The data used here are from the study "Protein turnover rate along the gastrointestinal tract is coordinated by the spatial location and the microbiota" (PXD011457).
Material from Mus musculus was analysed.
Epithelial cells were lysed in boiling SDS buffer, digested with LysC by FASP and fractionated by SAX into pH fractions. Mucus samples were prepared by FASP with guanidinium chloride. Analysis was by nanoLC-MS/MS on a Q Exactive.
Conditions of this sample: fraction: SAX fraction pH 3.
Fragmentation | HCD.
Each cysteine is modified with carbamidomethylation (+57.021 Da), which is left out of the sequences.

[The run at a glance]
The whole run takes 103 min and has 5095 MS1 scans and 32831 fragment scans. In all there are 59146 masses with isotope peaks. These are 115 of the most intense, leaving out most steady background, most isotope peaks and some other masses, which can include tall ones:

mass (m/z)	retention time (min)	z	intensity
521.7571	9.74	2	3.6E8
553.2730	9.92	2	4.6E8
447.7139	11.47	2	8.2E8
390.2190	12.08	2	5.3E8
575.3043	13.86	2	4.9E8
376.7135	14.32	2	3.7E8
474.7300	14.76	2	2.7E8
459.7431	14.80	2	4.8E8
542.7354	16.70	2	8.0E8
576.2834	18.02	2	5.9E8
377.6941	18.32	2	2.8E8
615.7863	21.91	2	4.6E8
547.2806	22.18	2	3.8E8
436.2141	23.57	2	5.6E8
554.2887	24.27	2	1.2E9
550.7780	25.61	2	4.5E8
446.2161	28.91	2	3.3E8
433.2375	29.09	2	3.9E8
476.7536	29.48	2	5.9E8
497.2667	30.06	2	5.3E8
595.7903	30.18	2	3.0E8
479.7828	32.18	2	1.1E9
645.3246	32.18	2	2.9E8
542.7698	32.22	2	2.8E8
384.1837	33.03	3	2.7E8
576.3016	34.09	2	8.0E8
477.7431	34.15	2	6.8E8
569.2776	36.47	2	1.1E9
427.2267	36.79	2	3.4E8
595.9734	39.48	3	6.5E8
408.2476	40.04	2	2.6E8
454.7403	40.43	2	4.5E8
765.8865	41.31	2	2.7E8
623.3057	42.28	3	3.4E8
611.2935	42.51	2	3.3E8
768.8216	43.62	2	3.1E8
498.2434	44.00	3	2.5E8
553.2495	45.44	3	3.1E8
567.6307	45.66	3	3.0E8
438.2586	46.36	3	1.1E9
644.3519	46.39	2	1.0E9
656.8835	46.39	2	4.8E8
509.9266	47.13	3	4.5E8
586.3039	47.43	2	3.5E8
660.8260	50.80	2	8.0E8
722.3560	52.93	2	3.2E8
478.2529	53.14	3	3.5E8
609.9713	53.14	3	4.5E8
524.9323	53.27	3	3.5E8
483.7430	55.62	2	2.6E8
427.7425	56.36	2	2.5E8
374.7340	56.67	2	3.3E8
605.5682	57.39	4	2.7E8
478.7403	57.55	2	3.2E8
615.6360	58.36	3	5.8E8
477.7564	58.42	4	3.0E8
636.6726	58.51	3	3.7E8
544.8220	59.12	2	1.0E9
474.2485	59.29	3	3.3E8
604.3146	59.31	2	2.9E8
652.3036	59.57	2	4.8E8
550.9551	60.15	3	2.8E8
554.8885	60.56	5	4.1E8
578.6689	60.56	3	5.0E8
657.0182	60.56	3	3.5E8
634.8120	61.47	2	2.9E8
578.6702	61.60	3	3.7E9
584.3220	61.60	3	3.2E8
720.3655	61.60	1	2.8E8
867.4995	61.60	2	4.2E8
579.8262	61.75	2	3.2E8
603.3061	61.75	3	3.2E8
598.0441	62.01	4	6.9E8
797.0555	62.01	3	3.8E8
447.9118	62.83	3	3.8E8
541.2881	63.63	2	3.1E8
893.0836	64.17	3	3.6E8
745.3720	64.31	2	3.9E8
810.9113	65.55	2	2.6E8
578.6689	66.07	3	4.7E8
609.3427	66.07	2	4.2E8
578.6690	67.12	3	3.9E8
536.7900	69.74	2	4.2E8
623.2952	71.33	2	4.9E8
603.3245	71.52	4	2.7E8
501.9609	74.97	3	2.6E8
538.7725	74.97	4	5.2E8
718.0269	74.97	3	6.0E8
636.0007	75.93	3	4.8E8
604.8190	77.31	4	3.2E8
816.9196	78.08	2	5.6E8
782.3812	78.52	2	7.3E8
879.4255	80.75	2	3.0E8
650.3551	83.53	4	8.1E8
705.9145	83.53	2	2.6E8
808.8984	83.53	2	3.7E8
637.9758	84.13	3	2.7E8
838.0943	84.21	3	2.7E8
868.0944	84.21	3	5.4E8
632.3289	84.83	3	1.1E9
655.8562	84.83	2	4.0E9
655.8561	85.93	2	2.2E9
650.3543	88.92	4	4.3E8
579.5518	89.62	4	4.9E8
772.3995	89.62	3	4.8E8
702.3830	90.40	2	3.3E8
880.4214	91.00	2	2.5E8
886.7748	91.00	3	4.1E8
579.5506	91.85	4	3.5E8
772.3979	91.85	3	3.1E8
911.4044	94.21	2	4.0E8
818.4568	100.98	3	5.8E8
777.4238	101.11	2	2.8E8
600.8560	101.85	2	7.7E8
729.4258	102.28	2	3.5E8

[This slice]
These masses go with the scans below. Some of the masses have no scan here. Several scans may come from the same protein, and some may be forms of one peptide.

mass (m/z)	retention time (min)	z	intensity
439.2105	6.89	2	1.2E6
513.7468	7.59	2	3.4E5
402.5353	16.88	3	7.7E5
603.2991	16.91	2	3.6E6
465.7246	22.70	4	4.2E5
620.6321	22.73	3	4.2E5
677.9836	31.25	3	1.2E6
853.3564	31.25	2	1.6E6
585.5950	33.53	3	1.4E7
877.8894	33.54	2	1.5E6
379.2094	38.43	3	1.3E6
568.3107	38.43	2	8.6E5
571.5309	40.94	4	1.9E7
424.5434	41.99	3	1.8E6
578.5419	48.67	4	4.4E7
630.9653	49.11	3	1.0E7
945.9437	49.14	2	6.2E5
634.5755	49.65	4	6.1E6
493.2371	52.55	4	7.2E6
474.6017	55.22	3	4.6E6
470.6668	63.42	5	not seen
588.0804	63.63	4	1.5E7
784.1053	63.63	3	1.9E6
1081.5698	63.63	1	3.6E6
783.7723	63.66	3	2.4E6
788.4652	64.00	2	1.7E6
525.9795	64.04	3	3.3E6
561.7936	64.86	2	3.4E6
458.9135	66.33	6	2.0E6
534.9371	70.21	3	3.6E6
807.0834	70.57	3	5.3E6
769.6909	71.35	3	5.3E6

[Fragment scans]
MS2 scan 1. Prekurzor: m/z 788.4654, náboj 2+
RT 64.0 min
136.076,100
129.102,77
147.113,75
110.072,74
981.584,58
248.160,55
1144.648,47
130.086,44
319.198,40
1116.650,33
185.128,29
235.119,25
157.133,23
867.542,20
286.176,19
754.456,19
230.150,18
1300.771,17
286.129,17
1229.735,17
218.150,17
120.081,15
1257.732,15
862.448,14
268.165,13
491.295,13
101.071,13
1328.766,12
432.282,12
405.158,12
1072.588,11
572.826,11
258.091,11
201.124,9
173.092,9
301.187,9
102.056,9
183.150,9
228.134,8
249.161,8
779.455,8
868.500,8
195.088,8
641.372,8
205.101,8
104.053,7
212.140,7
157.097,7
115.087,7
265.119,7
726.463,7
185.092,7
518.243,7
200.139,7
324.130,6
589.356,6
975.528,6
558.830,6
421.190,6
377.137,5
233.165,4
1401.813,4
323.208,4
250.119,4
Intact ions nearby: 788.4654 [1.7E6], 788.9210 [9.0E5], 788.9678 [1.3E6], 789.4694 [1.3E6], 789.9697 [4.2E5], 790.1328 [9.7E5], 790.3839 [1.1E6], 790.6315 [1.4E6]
ID: LAQTRAILNYIATK (high, 99%)
Source protein: Glutathione S-transferase A1 (Gsta1, P13745)
Fragment annotation: 147.113 y1, 248.160 y2, 319.198 y3, 432.282 y4, 185.128 b2, 641.372 b6, 754.456 b7, 867.542 b8, 981.584 b9, 491.295 b9^2, 1144.648 b10, 572.826 b10^2, 1257.732 b11, 1328.766 b12, 129.102 y1-H2O, 130.086 y1-NH3, 230.150 y2-H2O, 301.187 y3-H2O, 157.133 a2, 726.463 a7, 1116.650 a10, 1229.735 a11, 1300.771 a12, 779.455 precursor-H2O^2, 173.092 internal AT, 200.139 internal LN-CO, 228.134 internal LN, 268.165 internal IAT-H2O, 286.176 internal IAT, 101.071 imm. Q, 136.076 imm. Y

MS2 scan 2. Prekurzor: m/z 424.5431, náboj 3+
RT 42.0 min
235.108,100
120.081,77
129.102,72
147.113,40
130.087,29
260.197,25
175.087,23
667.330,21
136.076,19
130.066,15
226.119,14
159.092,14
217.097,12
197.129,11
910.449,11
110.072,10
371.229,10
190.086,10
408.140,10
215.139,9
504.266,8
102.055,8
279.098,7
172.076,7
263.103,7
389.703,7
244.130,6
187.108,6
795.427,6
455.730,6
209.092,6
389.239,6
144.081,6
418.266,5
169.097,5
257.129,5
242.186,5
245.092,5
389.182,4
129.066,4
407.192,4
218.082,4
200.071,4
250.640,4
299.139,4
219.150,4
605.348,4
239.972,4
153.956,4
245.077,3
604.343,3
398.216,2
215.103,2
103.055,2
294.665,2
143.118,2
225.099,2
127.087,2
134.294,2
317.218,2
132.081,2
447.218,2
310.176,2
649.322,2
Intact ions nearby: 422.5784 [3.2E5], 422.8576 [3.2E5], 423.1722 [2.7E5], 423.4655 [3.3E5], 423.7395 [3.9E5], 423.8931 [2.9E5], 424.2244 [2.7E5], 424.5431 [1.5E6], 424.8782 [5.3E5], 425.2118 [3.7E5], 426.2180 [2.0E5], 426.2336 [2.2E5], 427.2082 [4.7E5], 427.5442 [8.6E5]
ID: DFVDKYDELK (high, 99%)
Source protein: E3 ubiquitin-protein ligase RNF213 (Rnf213, E9Q555)
Fragment annotation: 147.113 y1, 260.197 y2, 389.239 y3, 504.266 y4, 667.330 y5, 795.427 y6, 398.216 y6^2, 910.449 y7, 455.730 y7^2, 263.103 b2, 129.102 y1-H2O, 130.087 y1-NH3, 242.186 y2-H2O, 371.229 y3-H2O, 649.322 y5-H2O, 389.703 y6-NH3^2, 447.218 y7-NH3^2, 245.092 b2-H2O, 235.108 a2, 187.108 internal VD-CO, 215.103 internal VD, 244.130 internal DK, 245.077 internal DE, 279.098 internal YD, 407.192 internal DKY, 408.140 internal YDE, 102.055 imm. E, 120.081 imm. F, 136.076 imm. Y

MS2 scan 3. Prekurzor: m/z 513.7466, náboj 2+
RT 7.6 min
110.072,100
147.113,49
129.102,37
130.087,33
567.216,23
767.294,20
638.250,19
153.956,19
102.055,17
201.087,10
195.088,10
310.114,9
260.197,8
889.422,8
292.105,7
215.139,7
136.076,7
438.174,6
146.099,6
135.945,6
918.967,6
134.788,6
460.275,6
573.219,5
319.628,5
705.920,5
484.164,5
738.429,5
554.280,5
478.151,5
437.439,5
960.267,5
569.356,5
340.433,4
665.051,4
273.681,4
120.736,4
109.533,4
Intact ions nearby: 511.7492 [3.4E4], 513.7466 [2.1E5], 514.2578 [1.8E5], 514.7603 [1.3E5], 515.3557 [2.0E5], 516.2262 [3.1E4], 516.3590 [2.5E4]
ID: HGDQEAELK (high, 99%)
Source protein: E3 ubiquitin-protein ligase RNF213 (Rnf213, E9Q555)
Fragment annotation: 147.113 y1, 260.197 y2, 460.275 y4, 889.422 y8, 195.088 b2, 310.114 b3, 438.174 b4, 567.216 b5, 638.250 b6, 319.628 b6^2, 767.294 b7, 129.102 y1-H2O, 130.087 y1-NH3, 292.105 b3-H2O, 201.087 internal EA, 102.055 imm. E, 110.072 imm. H

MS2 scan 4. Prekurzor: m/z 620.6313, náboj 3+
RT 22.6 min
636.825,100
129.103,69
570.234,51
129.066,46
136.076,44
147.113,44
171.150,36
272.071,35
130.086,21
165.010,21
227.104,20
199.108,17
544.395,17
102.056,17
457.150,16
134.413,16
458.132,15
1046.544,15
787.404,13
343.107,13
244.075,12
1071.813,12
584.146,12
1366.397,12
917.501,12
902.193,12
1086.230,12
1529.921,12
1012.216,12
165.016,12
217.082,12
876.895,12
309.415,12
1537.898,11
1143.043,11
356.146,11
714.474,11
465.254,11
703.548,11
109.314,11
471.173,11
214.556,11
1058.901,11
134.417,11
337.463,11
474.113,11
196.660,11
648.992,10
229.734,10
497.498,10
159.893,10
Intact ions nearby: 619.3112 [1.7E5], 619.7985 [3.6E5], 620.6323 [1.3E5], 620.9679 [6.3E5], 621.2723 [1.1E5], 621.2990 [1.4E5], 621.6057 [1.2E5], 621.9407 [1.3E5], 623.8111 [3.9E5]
ID: QCADLPEEDEELRKK (fairly high, 90%)
Source protein: Vacuolar protein sorting-associated protein 18 homolog (Vps18, Q8R307)
Fragment annotation: 147.113 y1, 544.395 y4, 917.501 y7, 1046.544 y8, 636.825 y10^2, 129.103 y1-H2O, 130.086 y1-NH3, 272.071 b2-NH3, 343.107 b3-NH3, 457.150 b4-H2O, 458.132 b4-NH3, 570.234 b5-H2O, 356.146 internal PEE, 471.173 internal PEED, 102.056 imm. E

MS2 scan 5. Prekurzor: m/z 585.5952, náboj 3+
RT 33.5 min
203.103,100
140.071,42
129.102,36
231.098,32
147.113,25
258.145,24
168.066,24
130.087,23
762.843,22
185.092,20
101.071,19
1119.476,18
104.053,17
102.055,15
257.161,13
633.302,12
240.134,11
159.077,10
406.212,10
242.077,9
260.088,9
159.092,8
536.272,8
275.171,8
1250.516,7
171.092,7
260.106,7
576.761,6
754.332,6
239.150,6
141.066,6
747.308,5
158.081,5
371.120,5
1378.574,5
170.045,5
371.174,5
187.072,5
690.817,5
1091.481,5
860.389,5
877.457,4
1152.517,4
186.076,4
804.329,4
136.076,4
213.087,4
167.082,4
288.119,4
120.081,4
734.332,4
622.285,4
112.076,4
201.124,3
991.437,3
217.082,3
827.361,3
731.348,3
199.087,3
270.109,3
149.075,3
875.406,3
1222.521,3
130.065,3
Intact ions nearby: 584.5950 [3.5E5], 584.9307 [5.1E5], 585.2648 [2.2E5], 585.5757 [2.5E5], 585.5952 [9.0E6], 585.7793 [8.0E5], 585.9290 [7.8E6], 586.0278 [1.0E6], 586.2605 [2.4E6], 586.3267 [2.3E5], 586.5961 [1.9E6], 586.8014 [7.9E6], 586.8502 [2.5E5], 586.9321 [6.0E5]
ID: TEGSDLCDRVSEMQK (high, 99%)
Source protein: Dolichyl-diphosphooligosaccharide--protein glycosyltransferase subunit 1 (Rpn1, Q91YQ5)
Fragment annotation: 147.113 y1, 275.171 y2, 406.212 y3, 622.285 y5, 877.457 y7, 1152.517 y9, 576.761 y9^2, 633.302 y10^2, 690.817 y11^2, 734.332 y12^2, 762.843 y13^2, 827.361 y14^2, 231.098 b2, 288.119 b3, 129.102 y1-H2O, 130.087 y1-NH3, 257.161 y2-H2O, 258.145 y2-NH3, 754.332 y13-NH3^2, 213.087 b2-H2O, 270.109 b3-H2O, 203.103 a2, 159.077 internal EG-CO, 187.072 internal EG, 217.082 internal SE, 242.077 internal GSD-H2O, 260.088 internal GSD, 260.106 internal MQ, 101.071 imm. Q, 102.055 imm. E, 104.053 imm. M

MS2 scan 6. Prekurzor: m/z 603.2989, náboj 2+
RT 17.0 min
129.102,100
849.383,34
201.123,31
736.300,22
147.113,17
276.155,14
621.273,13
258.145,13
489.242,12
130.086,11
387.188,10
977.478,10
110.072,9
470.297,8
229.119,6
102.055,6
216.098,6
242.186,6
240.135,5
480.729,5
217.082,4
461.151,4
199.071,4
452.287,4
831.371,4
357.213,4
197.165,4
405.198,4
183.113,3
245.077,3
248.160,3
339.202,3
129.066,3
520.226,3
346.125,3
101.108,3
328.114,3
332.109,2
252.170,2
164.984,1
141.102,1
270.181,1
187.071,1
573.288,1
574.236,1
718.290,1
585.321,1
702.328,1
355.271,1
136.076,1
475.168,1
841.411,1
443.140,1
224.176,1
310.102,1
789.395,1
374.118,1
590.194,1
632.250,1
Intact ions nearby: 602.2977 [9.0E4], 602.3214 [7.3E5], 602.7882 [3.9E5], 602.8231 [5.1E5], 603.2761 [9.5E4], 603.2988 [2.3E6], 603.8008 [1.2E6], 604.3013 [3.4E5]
ID: DLKLDTDEEK (high, 99%)
Source protein: Ribosomal oxygenase 2 (Riox2, Q8CD15)
Fragment annotation: 147.113 y1, 276.155 y2, 405.198 y3, 520.226 y4, 621.273 y5, 736.300 y6, 849.383 y7, 977.478 y8, 489.242 y8^2, 229.119 b2, 357.213 b3, 470.297 b4, 585.321 b5, 129.102 y1-H2O, 130.086 y1-NH3, 258.145 y2-H2O, 387.188 y3-H2O, 718.290 y6-H2O, 831.371 y7-H2O, 480.729 y8-NH3^2, 339.202 b3-H2O, 452.287 b4-H2O, 201.123 a2, 199.071 internal DT-H2O, 217.082 internal DT, 242.186 internal LK, 245.077 internal DE, 328.114 internal TDE-H2O, 332.109 internal DTD, 346.125 internal TDE, 355.271 internal LKL, 374.118 internal DEE, 461.151 internal DTDE, 475.168 internal TDEE, 101.108 imm. K, 102.055 imm. E

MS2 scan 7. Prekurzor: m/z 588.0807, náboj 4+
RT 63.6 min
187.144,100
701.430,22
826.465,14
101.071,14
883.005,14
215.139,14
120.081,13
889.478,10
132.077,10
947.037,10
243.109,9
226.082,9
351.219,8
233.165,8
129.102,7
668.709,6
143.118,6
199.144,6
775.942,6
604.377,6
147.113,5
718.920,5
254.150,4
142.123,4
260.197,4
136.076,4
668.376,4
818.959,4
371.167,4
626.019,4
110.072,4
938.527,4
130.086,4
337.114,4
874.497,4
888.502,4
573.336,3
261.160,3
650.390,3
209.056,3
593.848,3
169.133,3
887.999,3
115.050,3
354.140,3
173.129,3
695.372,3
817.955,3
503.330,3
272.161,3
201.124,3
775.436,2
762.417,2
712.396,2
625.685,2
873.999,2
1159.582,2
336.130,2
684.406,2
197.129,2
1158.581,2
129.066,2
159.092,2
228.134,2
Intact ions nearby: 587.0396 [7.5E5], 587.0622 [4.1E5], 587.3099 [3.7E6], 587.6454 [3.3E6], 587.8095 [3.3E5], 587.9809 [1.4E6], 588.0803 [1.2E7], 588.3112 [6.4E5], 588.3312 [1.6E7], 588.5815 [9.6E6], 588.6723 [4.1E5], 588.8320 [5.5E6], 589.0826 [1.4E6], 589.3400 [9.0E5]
ID: TLNQQLTNHIRESLPTLRSK (high, 99%)
Source protein: Dynamin-2 (Dnm2, P39054)
Fragment annotation: 147.113 y1, 503.330 y4, 604.377 y5, 701.430 y6, 351.219 y6^2, 593.848 y10^2, 650.390 y11^2, 718.920 y12^2, 775.942 y13^2, 826.465 y14^2, 883.005 y15^2, 947.037 y16^2, 712.396 y18^3, 215.139 b2, 129.102 y1-H2O, 130.086 y1-NH3, 684.406 y6-NH3, 817.955 y14-NH3^2, 873.999 y15-H2O^2, 874.497 y15-NH3^2, 938.527 y16-NH3^2, 197.129 b2-H2O, 187.144 a2, 173.129 internal SL-CO, 201.124 internal SL, 228.134 internal LN, 243.109 internal NQ, 371.167 internal NQQ, 101.071 imm. Q, 110.072 imm. H

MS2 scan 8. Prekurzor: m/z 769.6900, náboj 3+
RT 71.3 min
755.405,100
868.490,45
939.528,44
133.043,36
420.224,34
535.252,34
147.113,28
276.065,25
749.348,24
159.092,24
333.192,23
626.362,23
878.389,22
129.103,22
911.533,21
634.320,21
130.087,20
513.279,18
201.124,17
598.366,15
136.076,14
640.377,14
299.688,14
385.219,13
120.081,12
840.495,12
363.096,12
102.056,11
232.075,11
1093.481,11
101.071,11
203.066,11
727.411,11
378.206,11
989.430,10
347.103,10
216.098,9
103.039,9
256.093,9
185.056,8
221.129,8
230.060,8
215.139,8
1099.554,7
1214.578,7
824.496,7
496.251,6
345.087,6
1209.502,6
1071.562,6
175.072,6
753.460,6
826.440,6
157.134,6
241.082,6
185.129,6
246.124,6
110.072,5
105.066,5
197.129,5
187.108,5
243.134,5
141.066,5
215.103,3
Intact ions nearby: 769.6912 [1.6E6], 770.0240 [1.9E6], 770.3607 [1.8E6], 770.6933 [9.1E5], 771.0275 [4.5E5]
ID: DLRQIELACDSQEDVDSWK (high, 99%)
Source protein: Dynamin-2 (Dnm2, P39054)
Fragment annotation: 147.113 y1, 333.192 y2, 420.224 y3, 535.252 y4, 634.320 y5, 749.348 y6, 878.389 y7, 1093.481 y9, 385.219 b3, 513.279 b4, 626.362 b5, 755.405 b6, 378.206 b6^2, 868.490 b7, 939.528 b8, 1099.554 b9, 1214.578 b10, 129.103 y1-H2O, 130.087 y1-NH3, 989.430 y8-NH3, 496.251 b4-NH3, 201.124 a2, 598.366 a5, 727.411 a6, 840.495 a7, 911.533 a8, 1071.562 a9, 157.134 internal LA-CO, 175.072 internal DS-CO, 185.056 internal DS-H2O, 185.129 internal LA, 187.108 internal DV-CO, 203.066 internal DS, 215.103 internal DV, 215.139 internal IE-CO, 216.098 internal SQ, 232.075 internal AC, 243.134 internal IE, 276.065 internal CD, 345.087 internal CDS-H2O, 347.103 internal ACD, 363.096 internal CDS, 101.071 imm. Q, 102.056 imm. E, 133.043 imm. C(cam), 159.092 imm. W

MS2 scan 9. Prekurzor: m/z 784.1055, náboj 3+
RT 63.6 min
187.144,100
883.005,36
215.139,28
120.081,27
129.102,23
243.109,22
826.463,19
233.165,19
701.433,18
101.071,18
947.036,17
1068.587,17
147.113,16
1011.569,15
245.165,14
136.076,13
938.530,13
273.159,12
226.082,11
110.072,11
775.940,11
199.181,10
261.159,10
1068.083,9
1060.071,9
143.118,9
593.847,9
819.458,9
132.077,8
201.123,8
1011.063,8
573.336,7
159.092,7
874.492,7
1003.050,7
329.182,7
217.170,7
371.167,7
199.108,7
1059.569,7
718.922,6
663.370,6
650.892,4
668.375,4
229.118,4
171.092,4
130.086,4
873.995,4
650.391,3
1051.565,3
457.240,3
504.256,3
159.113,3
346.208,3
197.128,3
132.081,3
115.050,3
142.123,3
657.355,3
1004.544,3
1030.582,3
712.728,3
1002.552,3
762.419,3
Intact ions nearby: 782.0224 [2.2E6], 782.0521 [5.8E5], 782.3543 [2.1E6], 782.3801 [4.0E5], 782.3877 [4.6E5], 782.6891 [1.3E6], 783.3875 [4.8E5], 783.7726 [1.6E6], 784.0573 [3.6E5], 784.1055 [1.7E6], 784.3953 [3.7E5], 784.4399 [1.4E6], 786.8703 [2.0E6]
ID: TLNQQLTNHIRESLPTLRSK isolated at M+1 (high, 99%)
Source protein: Dynamin-2 (Dnm2, P39054)
Fragment annotation: 147.113 y1, 701.433 y6, 1030.582 y9, 593.847 y10^2, 650.391 y11^2, 718.922 y12^2, 775.940 y13^2, 826.463 y14^2, 883.005 y15^2, 947.036 y16^2, 1011.063 y17^2, 1068.083 y18^2, 215.139 b2, 329.182 b3, 457.240 b4, 129.102 y1-H2O, 130.086 y1-NH3, 873.995 y15-H2O^2, 874.492 y15-NH3^2, 938.530 y16-NH3^2, 1002.552 y17-NH3^2, 1059.569 y18-NH3^2, 197.128 b2-H2O, 187.144 a2, 199.108 internal PT, 201.123 internal SL, 243.109 internal NQ, 371.167 internal NQQ, 101.071 imm. Q, 110.072 imm. H, 650.892 y11^2 M+1, 1003.050 y17-NH3^2 M+1, 1011.569 y17^2 M+1, 1060.071 y18-NH3^2 M+1, 1068.587 y18^2 M+1

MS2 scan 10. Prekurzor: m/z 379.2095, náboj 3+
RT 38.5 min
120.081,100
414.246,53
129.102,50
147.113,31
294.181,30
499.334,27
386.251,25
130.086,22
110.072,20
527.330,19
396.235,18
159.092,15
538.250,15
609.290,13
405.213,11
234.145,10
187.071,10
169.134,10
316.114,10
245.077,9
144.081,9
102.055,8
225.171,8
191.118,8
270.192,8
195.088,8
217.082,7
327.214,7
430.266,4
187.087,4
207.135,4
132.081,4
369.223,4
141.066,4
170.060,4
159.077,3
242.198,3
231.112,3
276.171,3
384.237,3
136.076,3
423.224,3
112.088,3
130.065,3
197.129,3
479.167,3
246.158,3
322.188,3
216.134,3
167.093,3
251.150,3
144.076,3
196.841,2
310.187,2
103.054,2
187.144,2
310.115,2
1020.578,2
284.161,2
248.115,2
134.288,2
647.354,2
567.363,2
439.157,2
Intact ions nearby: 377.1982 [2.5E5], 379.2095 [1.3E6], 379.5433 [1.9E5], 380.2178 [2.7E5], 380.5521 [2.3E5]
ID: RLGSLADEFK (high, 99%)
Source protein: X-ray repair cross-complementing protein 6 (Xrcc6, P23475)
Fragment annotation: 147.113 y1, 294.181 y2, 423.224 y3, 538.250 y4, 609.290 y5, 270.192 b2, 327.214 b3, 414.246 b4, 527.330 b5, 129.102 y1-H2O, 130.086 y1-NH3, 276.171 y2-H2O, 405.213 y3-H2O, 310.187 b3-NH3, 396.235 b4-H2O, 242.198 a2, 386.251 a4, 499.334 a5, 159.077 internal AD-CO, 187.071 internal AD, 217.082 internal DE-CO, 245.077 internal DE, 316.114 internal ADE, 102.055 imm. E, 112.088 imm. R-NH3, 120.081 imm. F

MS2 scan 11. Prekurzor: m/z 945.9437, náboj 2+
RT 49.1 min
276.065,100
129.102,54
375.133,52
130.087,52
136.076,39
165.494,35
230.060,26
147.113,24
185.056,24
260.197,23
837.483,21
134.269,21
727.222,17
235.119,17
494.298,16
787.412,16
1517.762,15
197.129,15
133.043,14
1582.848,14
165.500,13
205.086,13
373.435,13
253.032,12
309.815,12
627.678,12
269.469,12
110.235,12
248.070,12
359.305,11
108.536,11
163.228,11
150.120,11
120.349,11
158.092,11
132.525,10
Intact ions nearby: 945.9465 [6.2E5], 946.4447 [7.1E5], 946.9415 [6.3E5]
ID: CDVNGQNEHPVFAYLK (fairly high, 90%)
Source protein: Glutathione peroxidase (Gpx2, A0A0R4J111)
Fragment annotation: 147.113 y1, 260.197 y2, 494.298 y4, 837.483 y7, 276.065 b2, 375.133 b3, 129.102 y1-H2O, 130.087 y1-NH3, 133.043 a1, 248.070 a2, 197.129 internal PV, 235.119 internal HP, 136.076 imm. Y

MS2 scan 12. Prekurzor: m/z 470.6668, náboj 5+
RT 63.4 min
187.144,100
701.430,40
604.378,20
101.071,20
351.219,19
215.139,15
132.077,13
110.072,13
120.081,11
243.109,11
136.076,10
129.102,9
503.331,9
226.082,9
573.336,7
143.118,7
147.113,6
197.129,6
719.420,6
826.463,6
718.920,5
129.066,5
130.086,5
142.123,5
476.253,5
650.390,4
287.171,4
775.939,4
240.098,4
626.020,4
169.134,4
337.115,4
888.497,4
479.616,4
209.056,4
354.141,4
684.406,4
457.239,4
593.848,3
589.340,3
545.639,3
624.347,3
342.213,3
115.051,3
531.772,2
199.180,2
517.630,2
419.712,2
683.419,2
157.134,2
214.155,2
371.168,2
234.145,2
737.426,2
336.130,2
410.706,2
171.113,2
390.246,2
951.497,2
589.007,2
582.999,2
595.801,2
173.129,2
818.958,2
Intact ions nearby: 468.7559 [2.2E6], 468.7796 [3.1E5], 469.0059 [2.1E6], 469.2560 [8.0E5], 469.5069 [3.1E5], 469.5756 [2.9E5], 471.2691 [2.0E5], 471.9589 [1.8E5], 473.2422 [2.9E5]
The same neutral mass as scan 7, in a different charge state and at about the same time. Shared peaks include that scan's y5, y6, y6^2, y10^2, y11^2, y12^2, y13^2 and y14^2.
ID: TLNQQLTNHIRESLPTLRSK (high, 99%)
Source protein: Dynamin-2 (Dnm2, P39054)
Fragment annotation: 147.113 y1, 234.145 y2, 390.246 y3, 503.331 y4, 604.378 y5, 701.430 y6, 351.219 y6^2, 593.848 y10^2, 650.390 y11^2, 718.920 y12^2, 479.616 y12^3, 775.939 y13^2, 517.630 y13^3, 826.463 y14^2, 589.007 y15^3, 215.139 b2, 457.239 b4, 129.102 y1-H2O, 130.086 y1-NH3, 683.419 y6-H2O, 684.406 y6-NH3, 342.213 y6-H2O^2, 197.129 b2-H2O, 187.144 a2, 243.109 internal NQ, 371.168 internal NQQ, 101.071 imm. Q, 110.072 imm. H, 589.340 y15^3 M+1, 719.420 y12^2 M+1

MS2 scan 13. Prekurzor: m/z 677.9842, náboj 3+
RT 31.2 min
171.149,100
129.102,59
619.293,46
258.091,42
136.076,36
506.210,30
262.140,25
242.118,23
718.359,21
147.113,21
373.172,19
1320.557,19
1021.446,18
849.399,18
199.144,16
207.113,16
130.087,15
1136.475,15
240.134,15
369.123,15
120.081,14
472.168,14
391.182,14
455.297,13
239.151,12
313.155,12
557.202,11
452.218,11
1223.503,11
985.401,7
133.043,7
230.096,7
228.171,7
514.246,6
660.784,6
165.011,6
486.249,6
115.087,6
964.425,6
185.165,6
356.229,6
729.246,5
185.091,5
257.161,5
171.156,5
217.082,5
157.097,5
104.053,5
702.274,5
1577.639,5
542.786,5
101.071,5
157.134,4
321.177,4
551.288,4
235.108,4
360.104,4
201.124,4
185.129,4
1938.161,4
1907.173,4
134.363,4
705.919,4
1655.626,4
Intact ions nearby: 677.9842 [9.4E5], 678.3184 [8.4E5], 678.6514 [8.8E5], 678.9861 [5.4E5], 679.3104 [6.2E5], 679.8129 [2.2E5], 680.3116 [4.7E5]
ID: VVKQPCPSDGDMVIDEDK (high, 99%)
Source protein: PC4 and SFRS1-interacting protein (Psip1, Q99JF8)
Fragment annotation: 147.113 y1, 262.140 y2, 391.182 y3, 506.210 y4, 619.293 y5, 718.359 y6, 849.399 y7, 964.425 y8, 1021.446 y9, 1136.475 y10, 1223.503 y11, 1320.557 y12, 660.784 y12^2, 1577.639 y14, 199.144 b2, 455.297 b4, 129.102 y1-H2O, 130.087 y1-NH3, 373.172 y3-H2O, 171.149 a2, 157.097 internal PS-CO, 185.091 internal PS, 228.171 internal VK, 230.096 internal PC-CO, 257.161 internal KQ, 258.091 internal PC, 356.229 internal VKQ, 360.104 internal DED, 472.168 internal PSDGD, 514.246 internal KQPC, 557.202 internal PCPSD, 101.071 imm. Q, 104.053 imm. M, 133.043 imm. C(cam)

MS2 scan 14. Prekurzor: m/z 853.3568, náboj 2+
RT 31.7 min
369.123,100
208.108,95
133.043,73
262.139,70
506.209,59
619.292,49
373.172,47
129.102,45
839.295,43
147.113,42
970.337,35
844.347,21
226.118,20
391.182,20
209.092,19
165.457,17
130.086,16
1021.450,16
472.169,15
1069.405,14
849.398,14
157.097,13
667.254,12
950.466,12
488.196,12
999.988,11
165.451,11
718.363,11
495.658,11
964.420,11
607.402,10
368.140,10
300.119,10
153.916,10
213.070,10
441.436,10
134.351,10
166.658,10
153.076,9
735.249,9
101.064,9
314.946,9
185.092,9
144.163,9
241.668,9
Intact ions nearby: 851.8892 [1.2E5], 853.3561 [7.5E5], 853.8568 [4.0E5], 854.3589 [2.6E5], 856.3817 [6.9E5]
Relative to scan 13, the neutral mass is about 326.23 Da lighter. Shared peaks include scan 13's y2, y3, y4, y5, y6, y7, y8 and y9.
ID: QPCPSDGDMVIDEDK (high, 99%)
Source protein: PC4 and SFRS1-interacting protein (Psip1, Q99JF8)
Fragment annotation: 147.113 y1, 262.139 y2, 391.182 y3, 506.209 y4, 619.292 y5, 718.363 y6, 849.398 y7, 964.420 y8, 1021.450 y9, 226.118 b2, 129.102 y1-H2O, 130.086 y1-NH3, 373.172 y3-H2O, 488.196 y4-H2O, 208.108 b2-H2O, 209.092 b2-NH3, 368.140 b3-H2O, 369.123 b3-NH3, 667.254 b6-H2O, 839.295 b8-H2O, 970.337 b9-H2O, 1069.405 b10-H2O, 844.347 precursor-H2O^2, 157.097 internal PS-CO, 185.092 internal PS, 300.119 internal PSD, 472.169 internal PSDGD, 133.043 imm. C(cam)

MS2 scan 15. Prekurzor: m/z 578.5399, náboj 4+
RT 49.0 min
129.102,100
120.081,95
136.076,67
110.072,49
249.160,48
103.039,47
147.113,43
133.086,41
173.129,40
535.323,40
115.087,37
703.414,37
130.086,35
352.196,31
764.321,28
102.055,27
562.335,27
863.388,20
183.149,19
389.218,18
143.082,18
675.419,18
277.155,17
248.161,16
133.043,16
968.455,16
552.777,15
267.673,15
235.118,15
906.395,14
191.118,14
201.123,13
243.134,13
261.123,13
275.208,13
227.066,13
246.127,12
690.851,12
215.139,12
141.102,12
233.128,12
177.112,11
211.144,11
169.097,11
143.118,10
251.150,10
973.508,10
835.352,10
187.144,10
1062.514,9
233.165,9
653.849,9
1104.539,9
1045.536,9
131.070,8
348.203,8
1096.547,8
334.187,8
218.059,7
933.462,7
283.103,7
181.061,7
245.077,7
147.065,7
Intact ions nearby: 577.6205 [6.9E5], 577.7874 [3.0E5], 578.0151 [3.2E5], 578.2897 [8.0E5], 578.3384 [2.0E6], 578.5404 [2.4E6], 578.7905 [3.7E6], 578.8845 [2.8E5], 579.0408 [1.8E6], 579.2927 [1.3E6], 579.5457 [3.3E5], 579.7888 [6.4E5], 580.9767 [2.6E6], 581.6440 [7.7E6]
ID: TLHPLLEDGCIEDDPAPYKK (high, 99%)
Source protein: E3 ubiquitin-protein ligase RNF213 (Rnf213, E9Q555)
Fragment annotation: 147.113 y1, 275.208 y2, 535.323 y4, 703.414 y6, 933.462 y8, 1062.514 y9, 215.139 b2, 352.196 b3, 562.335 b5, 675.419 b6, 129.102 y1-H2O, 130.086 y1-NH3, 1096.547 y19-H2O^2, 334.187 b3-H2O, 187.144 a2, 348.203 internal LHP, 389.218 internal PYK, 102.055 imm. E, 110.072 imm. H, 133.043 imm. C(cam), 136.076 imm. Y

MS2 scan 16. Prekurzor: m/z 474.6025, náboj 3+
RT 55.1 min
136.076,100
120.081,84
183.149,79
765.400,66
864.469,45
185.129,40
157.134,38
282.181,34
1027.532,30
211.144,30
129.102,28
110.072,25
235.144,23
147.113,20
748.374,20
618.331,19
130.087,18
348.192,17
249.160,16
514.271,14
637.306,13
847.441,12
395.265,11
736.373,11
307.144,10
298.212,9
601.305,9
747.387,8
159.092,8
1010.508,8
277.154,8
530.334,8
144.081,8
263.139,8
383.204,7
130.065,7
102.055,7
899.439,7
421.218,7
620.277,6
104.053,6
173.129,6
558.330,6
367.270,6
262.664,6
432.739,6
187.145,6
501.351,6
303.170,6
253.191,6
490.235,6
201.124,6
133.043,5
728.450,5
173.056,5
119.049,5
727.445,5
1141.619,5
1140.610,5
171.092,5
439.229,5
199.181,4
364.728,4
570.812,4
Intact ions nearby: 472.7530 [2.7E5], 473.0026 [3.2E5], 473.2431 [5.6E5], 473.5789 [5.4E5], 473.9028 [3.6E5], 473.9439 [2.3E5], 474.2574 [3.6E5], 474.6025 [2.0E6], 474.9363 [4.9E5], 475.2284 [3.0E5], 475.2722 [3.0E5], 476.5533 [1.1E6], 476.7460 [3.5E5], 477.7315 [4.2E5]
ID: PLALYVFSRNNK (high, 99%)
Source protein: Aldehyde dehydrogenase family 3 member A2 (Aldh3a2, P47740)
Fragment annotation: 147.113 y1, 618.331 y5, 765.400 y6, 383.204 y6^2, 864.469 y7, 432.739 y7^2, 1027.532 y8, 514.271 y8^2, 1140.610 y9, 570.812 y9^2, 211.144 b2, 282.181 b3, 395.265 b4, 558.330 b5, 129.102 y1-H2O, 130.087 y1-NH3, 601.305 y5-NH3, 747.387 y6-H2O, 748.374 y6-NH3, 847.441 y7-NH3, 1010.508 y8-NH3, 183.149 a2, 367.270 a4, 530.334 a5, 157.134 internal LA-CO, 185.129 internal LA, 235.144 internal YV-CO, 249.160 internal LY-CO, 263.139 internal YV, 277.154 internal LY, 298.212 internal LAL, 348.192 internal ALY, 120.081 imm. F, 136.076 imm. Y, 1141.619 y9 M+1

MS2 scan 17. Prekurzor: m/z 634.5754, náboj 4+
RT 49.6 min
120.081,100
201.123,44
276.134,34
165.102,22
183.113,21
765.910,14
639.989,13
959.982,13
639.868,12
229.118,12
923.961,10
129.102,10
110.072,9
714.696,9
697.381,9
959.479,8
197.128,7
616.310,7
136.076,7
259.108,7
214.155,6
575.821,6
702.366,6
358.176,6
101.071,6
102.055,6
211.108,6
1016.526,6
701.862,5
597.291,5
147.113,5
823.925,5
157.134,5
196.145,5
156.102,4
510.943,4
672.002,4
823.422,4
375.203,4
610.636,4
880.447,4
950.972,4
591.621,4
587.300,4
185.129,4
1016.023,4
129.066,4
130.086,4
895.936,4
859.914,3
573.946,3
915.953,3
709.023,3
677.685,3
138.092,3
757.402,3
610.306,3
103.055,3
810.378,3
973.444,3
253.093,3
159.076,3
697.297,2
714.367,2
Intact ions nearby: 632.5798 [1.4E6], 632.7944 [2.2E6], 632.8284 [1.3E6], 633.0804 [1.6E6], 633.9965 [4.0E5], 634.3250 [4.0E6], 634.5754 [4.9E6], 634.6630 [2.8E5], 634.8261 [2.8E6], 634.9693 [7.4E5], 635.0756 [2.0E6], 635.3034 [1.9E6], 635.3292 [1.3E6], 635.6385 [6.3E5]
ID: EVFQIASNDHDAAINRYSRLSK isolated at M+1 (fairly high, 90%)
Source protein: DCC-interacting protein 13-alpha (Appl1, Q8K3H0)
Fragment annotation: 147.113 y1, 639.868 y11^2, 697.381 y12^2, 765.910 y13^2, 510.943 y13^3, 823.422 y14^2, 880.447 y15^2, 587.300 y15^3, 923.961 y16^2, 616.310 y16^3, 959.479 y17^2, 639.989 y17^3, 1016.023 y18^2, 677.685 y18^3, 229.118 b2, 129.102 y1-H2O, 130.086 y1-NH3, 950.972 y17-NH3^2, 211.108 b2-H2O, 358.176 b3-H2O, 102.055 a1, 201.123 a2, 157.134 internal IA-CO, 159.076 internal AS, 185.129 internal IA, 253.093 internal DH, 276.134 internal FQ, 375.203 internal VFQ, 101.071 imm. Q, 110.072 imm. H, 120.081 imm. F, 136.076 imm. Y, 823.925 y14^2 M+1, 959.982 y17^2 M+1, 1016.526 y18^2 M+1

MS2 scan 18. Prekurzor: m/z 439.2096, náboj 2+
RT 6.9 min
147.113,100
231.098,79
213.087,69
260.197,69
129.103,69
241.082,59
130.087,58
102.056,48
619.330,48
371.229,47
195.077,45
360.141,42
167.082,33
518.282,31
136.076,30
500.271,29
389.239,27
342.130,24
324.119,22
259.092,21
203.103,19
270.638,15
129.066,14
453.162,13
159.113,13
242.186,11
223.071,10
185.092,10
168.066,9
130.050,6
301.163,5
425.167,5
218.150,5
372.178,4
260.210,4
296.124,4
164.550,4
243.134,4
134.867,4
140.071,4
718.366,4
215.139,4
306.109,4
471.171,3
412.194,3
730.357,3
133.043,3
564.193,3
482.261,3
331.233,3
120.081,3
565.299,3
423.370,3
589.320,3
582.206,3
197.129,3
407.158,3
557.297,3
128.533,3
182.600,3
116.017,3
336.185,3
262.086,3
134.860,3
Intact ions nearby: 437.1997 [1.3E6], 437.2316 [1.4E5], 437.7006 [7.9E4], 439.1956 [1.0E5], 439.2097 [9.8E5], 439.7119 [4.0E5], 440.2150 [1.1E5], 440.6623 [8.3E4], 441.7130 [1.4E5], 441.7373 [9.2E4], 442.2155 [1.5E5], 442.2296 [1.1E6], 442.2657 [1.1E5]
ID: EETEELK (high, 99%)
Source protein: X-ray repair cross-complementing protein 6 (Xrcc6, P23475)
Fragment annotation: 147.113 y1, 260.197 y2, 389.239 y3, 518.282 y4, 619.330 y5, 259.092 b2, 360.141 b3, 129.103 y1-H2O, 130.087 y1-NH3, 242.186 y2-H2O, 371.229 y3-H2O, 500.271 y4-H2O, 301.163 y5-H2O^2, 730.357 y6-H2O, 241.082 b2-H2O, 342.130 b3-H2O, 471.171 b4-H2O, 102.056 a1, 231.098 a2, 215.139 internal EL-CO, 243.134 internal EL, 372.178 internal EEL

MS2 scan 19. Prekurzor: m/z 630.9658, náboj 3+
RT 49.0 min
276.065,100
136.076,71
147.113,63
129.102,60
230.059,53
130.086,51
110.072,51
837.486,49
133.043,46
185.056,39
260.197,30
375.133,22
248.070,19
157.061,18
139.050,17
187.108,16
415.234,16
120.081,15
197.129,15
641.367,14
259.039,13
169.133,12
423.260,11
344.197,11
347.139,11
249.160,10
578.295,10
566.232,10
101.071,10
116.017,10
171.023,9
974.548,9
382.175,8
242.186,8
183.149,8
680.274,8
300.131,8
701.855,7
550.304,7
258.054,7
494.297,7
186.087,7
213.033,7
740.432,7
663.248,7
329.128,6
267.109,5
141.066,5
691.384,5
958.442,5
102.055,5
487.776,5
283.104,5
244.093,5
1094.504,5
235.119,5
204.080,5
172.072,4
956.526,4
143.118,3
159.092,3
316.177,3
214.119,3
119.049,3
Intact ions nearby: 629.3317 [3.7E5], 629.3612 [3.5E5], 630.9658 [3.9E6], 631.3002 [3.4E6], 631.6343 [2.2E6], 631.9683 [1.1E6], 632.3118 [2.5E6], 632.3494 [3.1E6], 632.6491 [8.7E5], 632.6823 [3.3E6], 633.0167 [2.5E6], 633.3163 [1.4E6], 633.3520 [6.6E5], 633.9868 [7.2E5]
The same neutral mass as scan 11, in a different charge state and at about the same time. Shared peaks include that scan's b2, b3, y1, y2, y4 and y7.
ID: CDVNGQNEHPVFAYLK (high, 99%)
Source protein: Glutathione peroxidase (Gpx2, A0A0R4J111)
Fragment annotation: 147.113 y1, 260.197 y2, 423.260 y3, 494.297 y4, 641.367 y5, 740.432 y6, 837.486 y7, 974.548 y8, 487.776 y8^2, 701.855 y12^2, 276.065 b2, 375.133 b3, 129.102 y1-H2O, 130.086 y1-NH3, 242.186 y2-H2O, 258.054 b2-H2O, 133.043 a1, 248.070 a2, 347.139 a3, 169.133 internal PV-CO, 172.072 internal NG, 186.087 internal GQ, 197.129 internal PV, 214.119 internal VN, 235.119 internal HP, 244.093 internal NE, 267.109 internal EH, 300.131 internal NGQ, 344.197 internal PVF, 382.175 internal FAY, 415.234 internal PVFA, 578.295 internal PVFAY, 691.384 internal PVFAYL, 101.071 imm. Q, 102.055 imm. E, 110.072 imm. H, 120.081 imm. F, 136.076 imm. Y

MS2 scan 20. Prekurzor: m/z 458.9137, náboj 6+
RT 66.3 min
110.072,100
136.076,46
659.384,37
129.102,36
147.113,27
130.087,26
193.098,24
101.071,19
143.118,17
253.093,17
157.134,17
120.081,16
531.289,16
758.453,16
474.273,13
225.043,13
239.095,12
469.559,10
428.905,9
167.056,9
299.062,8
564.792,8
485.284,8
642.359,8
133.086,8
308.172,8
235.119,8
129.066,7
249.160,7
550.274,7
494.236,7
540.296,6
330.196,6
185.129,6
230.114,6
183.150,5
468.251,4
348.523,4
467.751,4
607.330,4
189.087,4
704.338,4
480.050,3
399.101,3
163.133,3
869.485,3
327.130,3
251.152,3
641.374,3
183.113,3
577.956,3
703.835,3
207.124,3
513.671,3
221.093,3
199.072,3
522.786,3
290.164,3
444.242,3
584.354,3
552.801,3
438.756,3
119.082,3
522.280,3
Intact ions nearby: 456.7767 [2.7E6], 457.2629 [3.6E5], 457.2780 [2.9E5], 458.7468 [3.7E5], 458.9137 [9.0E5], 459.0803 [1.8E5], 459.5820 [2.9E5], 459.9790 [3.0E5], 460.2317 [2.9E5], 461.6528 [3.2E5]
ID: LAGLHDAILRMPHGYDTQVGERGLK isolated at M+1 (low, 60%)
Source protein: Iron-sulfur clusters transporter ABCB7, mitochondrial (Abcb7, Q61102), if the peptide is right
Fragment annotation: 147.113 y1, 659.384 y6, 330.196 y6^2, 758.453 y7, 185.129 b2, 129.102 y1-H2O, 130.087 y1-NH3, 584.354 y5-H2O, 641.374 y6-H2O, 642.359 y6-NH3, 869.485 y8-NH3, 157.134 a2, 129.066 internal AG, 193.098 internal GY-CO, 207.124 internal PH-CO, 221.093 internal GY, 230.114 internal TQ, 235.119 internal PH, 251.152 internal LH, 253.093 internal HD, 308.172 internal GLH, 101.071 imm. Q, 110.072 imm. H, 136.076 imm. Y

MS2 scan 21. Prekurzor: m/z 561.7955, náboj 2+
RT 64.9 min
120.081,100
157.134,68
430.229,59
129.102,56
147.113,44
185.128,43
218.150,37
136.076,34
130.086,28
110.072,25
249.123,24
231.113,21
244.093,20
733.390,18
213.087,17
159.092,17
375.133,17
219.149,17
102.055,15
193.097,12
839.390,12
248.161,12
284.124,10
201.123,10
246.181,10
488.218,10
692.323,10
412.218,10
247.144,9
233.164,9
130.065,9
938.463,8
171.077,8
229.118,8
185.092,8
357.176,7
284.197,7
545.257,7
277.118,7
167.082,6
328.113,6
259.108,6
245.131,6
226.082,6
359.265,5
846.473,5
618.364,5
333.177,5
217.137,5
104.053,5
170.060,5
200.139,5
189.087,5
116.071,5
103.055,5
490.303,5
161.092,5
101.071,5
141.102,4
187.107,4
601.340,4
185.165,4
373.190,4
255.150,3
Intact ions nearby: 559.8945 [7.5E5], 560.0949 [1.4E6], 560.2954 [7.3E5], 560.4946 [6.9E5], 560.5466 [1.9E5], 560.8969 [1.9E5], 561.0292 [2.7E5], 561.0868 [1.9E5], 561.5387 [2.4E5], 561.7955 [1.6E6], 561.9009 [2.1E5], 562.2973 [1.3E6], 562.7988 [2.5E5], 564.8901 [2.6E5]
ID: AIVFFDPDAK (high, 99%)
Source protein: Hepatocyte nuclear factor 4-gamma (Hnf4g, Q9WUU6)
Fragment annotation: 147.113 y1, 218.150 y2, 333.177 y3, 430.229 y4, 545.257 y5, 692.323 y6, 839.390 y7, 938.463 y8, 185.128 b2, 284.197 b3, 129.102 y1-H2O, 130.086 y1-NH3, 200.139 y2-H2O, 201.123 y2-NH3, 412.218 y4-H2O, 157.134 a2, 185.092 internal DP-CO, 213.087 internal DP, 219.149 internal VF-CO, 247.144 internal VF, 284.124 internal PDA, 328.113 internal DPD, 120.081 imm. F

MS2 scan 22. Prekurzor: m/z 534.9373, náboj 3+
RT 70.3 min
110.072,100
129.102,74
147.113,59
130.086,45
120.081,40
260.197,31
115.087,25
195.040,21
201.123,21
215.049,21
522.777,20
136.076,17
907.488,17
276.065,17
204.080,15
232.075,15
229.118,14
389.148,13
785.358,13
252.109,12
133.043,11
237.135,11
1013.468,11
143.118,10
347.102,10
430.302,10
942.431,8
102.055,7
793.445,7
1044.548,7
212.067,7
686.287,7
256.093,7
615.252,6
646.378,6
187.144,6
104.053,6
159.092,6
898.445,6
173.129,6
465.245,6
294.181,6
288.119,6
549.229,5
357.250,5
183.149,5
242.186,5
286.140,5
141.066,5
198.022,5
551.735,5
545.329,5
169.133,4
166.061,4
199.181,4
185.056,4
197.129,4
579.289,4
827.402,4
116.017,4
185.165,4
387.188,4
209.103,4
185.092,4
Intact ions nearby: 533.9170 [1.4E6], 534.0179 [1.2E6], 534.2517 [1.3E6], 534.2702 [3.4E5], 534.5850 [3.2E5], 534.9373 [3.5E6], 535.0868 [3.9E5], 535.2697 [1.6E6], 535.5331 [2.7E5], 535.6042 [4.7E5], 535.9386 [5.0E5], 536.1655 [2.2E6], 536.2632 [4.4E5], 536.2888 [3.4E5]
ID: ACDLVHNFTDAVIK (high, 99%)
Source protein: Cytochrome P450 CYP4F13 (Cyp4f13, Q99N19)
Fragment annotation: 147.113 y1, 260.197 y2, 430.302 y4, 545.329 y5, 646.378 y6, 793.445 y7, 907.488 y8, 1044.548 y9, 522.777 y9^2, 232.075 b2, 347.102 b3, 129.102 y1-H2O, 130.086 y1-NH3, 242.186 y2-H2O, 204.080 a2, 201.123 internal DL-CO, 229.118 internal DL, 237.135 internal VH, 252.109 internal HN, 276.065 internal CD, 286.140 internal DAV, 288.119 internal TDA, 387.188 internal TDAV, 389.148 internal CDL, 465.245 internal DLVH, 110.072 imm. H, 120.081 imm. F, 133.043 imm. C(cam)

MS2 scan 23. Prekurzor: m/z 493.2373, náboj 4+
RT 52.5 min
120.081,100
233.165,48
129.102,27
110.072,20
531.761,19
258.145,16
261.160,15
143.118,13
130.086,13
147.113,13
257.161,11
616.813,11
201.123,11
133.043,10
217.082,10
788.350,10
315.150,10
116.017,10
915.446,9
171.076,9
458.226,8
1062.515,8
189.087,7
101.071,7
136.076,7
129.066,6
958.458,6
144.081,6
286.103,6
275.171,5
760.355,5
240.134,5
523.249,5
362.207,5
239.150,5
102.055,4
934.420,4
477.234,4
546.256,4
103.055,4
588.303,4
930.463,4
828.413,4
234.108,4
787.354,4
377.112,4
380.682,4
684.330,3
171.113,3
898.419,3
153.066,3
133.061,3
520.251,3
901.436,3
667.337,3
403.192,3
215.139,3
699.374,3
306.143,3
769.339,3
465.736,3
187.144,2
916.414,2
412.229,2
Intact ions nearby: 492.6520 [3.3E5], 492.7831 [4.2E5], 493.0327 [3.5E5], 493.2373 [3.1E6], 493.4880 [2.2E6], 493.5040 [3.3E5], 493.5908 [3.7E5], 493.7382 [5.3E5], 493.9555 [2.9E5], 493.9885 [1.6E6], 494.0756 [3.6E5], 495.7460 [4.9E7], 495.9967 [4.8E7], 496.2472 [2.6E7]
ID: FITDCTGLFSERMHQK (high, 99%)
Source protein: E3 UFM1-protein ligase 1 (Ufl1, Q8CCJ3)
Fragment annotation: 147.113 y1, 275.171 y2, 412.229 y3, 699.374 y5, 828.413 y6, 915.446 y7, 458.226 y7^2, 1062.515 y8, 531.761 y8^2, 588.303 y9^2, 616.813 y10^2, 667.337 y11^2, 261.160 b2, 362.207 b3, 477.234 b4, 129.102 y1-H2O, 130.086 y1-NH3, 257.161 y2-H2O, 258.145 y2-NH3, 898.419 y7-NH3, 523.249 y8-NH3^2, 233.165 a2, 143.118 internal GL-CO, 171.113 internal GL, 187.144 internal IT-CO, 189.087 internal TD-CO, 215.139 internal IT, 217.082 internal TD, 377.112 internal TDC, 520.251 internal FSER, 101.071 imm. Q, 102.055 imm. E, 110.072 imm. H, 120.081 imm. F, 133.043 imm. C(cam)

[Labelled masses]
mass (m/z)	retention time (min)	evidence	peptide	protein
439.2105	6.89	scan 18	EETEELK	Xrcc6
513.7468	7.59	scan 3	HGDQEAELK	Rnf213
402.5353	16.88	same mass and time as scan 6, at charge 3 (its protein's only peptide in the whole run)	DLKLDTDEEK	Riox2 (rests on one peptide)
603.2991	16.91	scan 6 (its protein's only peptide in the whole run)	DLKLDTDEEK	Riox2 (rests on one peptide)
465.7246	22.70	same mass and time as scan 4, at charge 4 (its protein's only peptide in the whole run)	QCADLPEEDEELRKK	Vps18 (rests on one peptide)
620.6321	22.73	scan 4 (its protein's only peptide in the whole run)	QCADLPEEDEELRKK	Vps18 (rests on one peptide)
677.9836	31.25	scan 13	VVKQPCPSDGDMVIDEDK	Psip1
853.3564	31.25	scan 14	QPCPSDGDMVIDEDK	Psip1
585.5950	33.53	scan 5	TEGSDLCDRVSEMQK	Rpn1
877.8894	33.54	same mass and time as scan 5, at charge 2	TEGSDLCDRVSEMQK	Rpn1
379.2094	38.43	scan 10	RLGSLADEFK	Xrcc6
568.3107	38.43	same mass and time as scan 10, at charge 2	RLGSLADEFK	Xrcc6
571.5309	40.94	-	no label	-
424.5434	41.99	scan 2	DFVDKYDELK	Rnf213
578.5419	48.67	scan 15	TLHPLLEDGCIEDDPAPYKK	Rnf213
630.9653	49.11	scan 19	CDVNGQNEHPVFAYLK	Gpx2
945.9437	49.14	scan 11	CDVNGQNEHPVFAYLK	Gpx2
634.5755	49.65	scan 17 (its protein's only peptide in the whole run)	EVFQIASNDHDAAINRYSRLSK isolated at M+1	Appl1 (rests on one peptide)
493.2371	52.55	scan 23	FITDCTGLFSERMHQK	Ufl1
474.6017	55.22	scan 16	PLALYVFSRNNK	Aldh3a2
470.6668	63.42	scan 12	TLNQQLTNHIRESLPTLRSK	Dnm2
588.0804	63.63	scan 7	TLNQQLTNHIRESLPTLRSK	Dnm2
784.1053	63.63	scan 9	TLNQQLTNHIRESLPTLRSK isolated at M+1	Dnm2
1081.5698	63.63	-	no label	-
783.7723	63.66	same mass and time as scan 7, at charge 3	TLNQQLTNHIRESLPTLRSK	Dnm2
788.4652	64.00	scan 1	LAQTRAILNYIATK	Gsta1
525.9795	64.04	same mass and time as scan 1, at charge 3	LAQTRAILNYIATK	Gsta1
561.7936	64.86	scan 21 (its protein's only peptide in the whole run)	AIVFFDPDAK	Hnf4g (rests on one peptide)
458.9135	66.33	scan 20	LAGLHDAILRMPHGYDTQVGERGLK isolated at M+1 (uncertain)	Abcb7, if the peptide is right
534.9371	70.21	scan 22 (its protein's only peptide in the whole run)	ACDLVHNFTDAVIK	Cyp4f13 (rests on one peptide)
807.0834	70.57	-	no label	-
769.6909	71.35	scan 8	DLRQIELACDSQEDVDSWK	Dnm2

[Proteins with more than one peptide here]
- Scans 2, 3 and 15: 3 peptides of E3 ubiquitin-protein ligase RNF213 (Rnf213, E9Q555). These scans cover residues 280-288, 1272-1281 and 2820-2839 of its 5148 residues.
- Scans 7, 8, 9 and 12: 2 peptides of Dynamin-2 (Dnm2, P39054). These scans cover residues 280-299 and 599-617 of its 870 residues.
- Scans 10 and 18: 2 peptides of X-ray repair cross-complementing protein 6 (Xrcc6, P23475). These scans cover residues 330-336 and 515-524 of its 608 residues.
- Scans 13 and 14: 2 peptides of PC4 and SFRS1-interacting protein (Psip1, Q99JF8). These scans cover residues 198-215 of its 528 residues.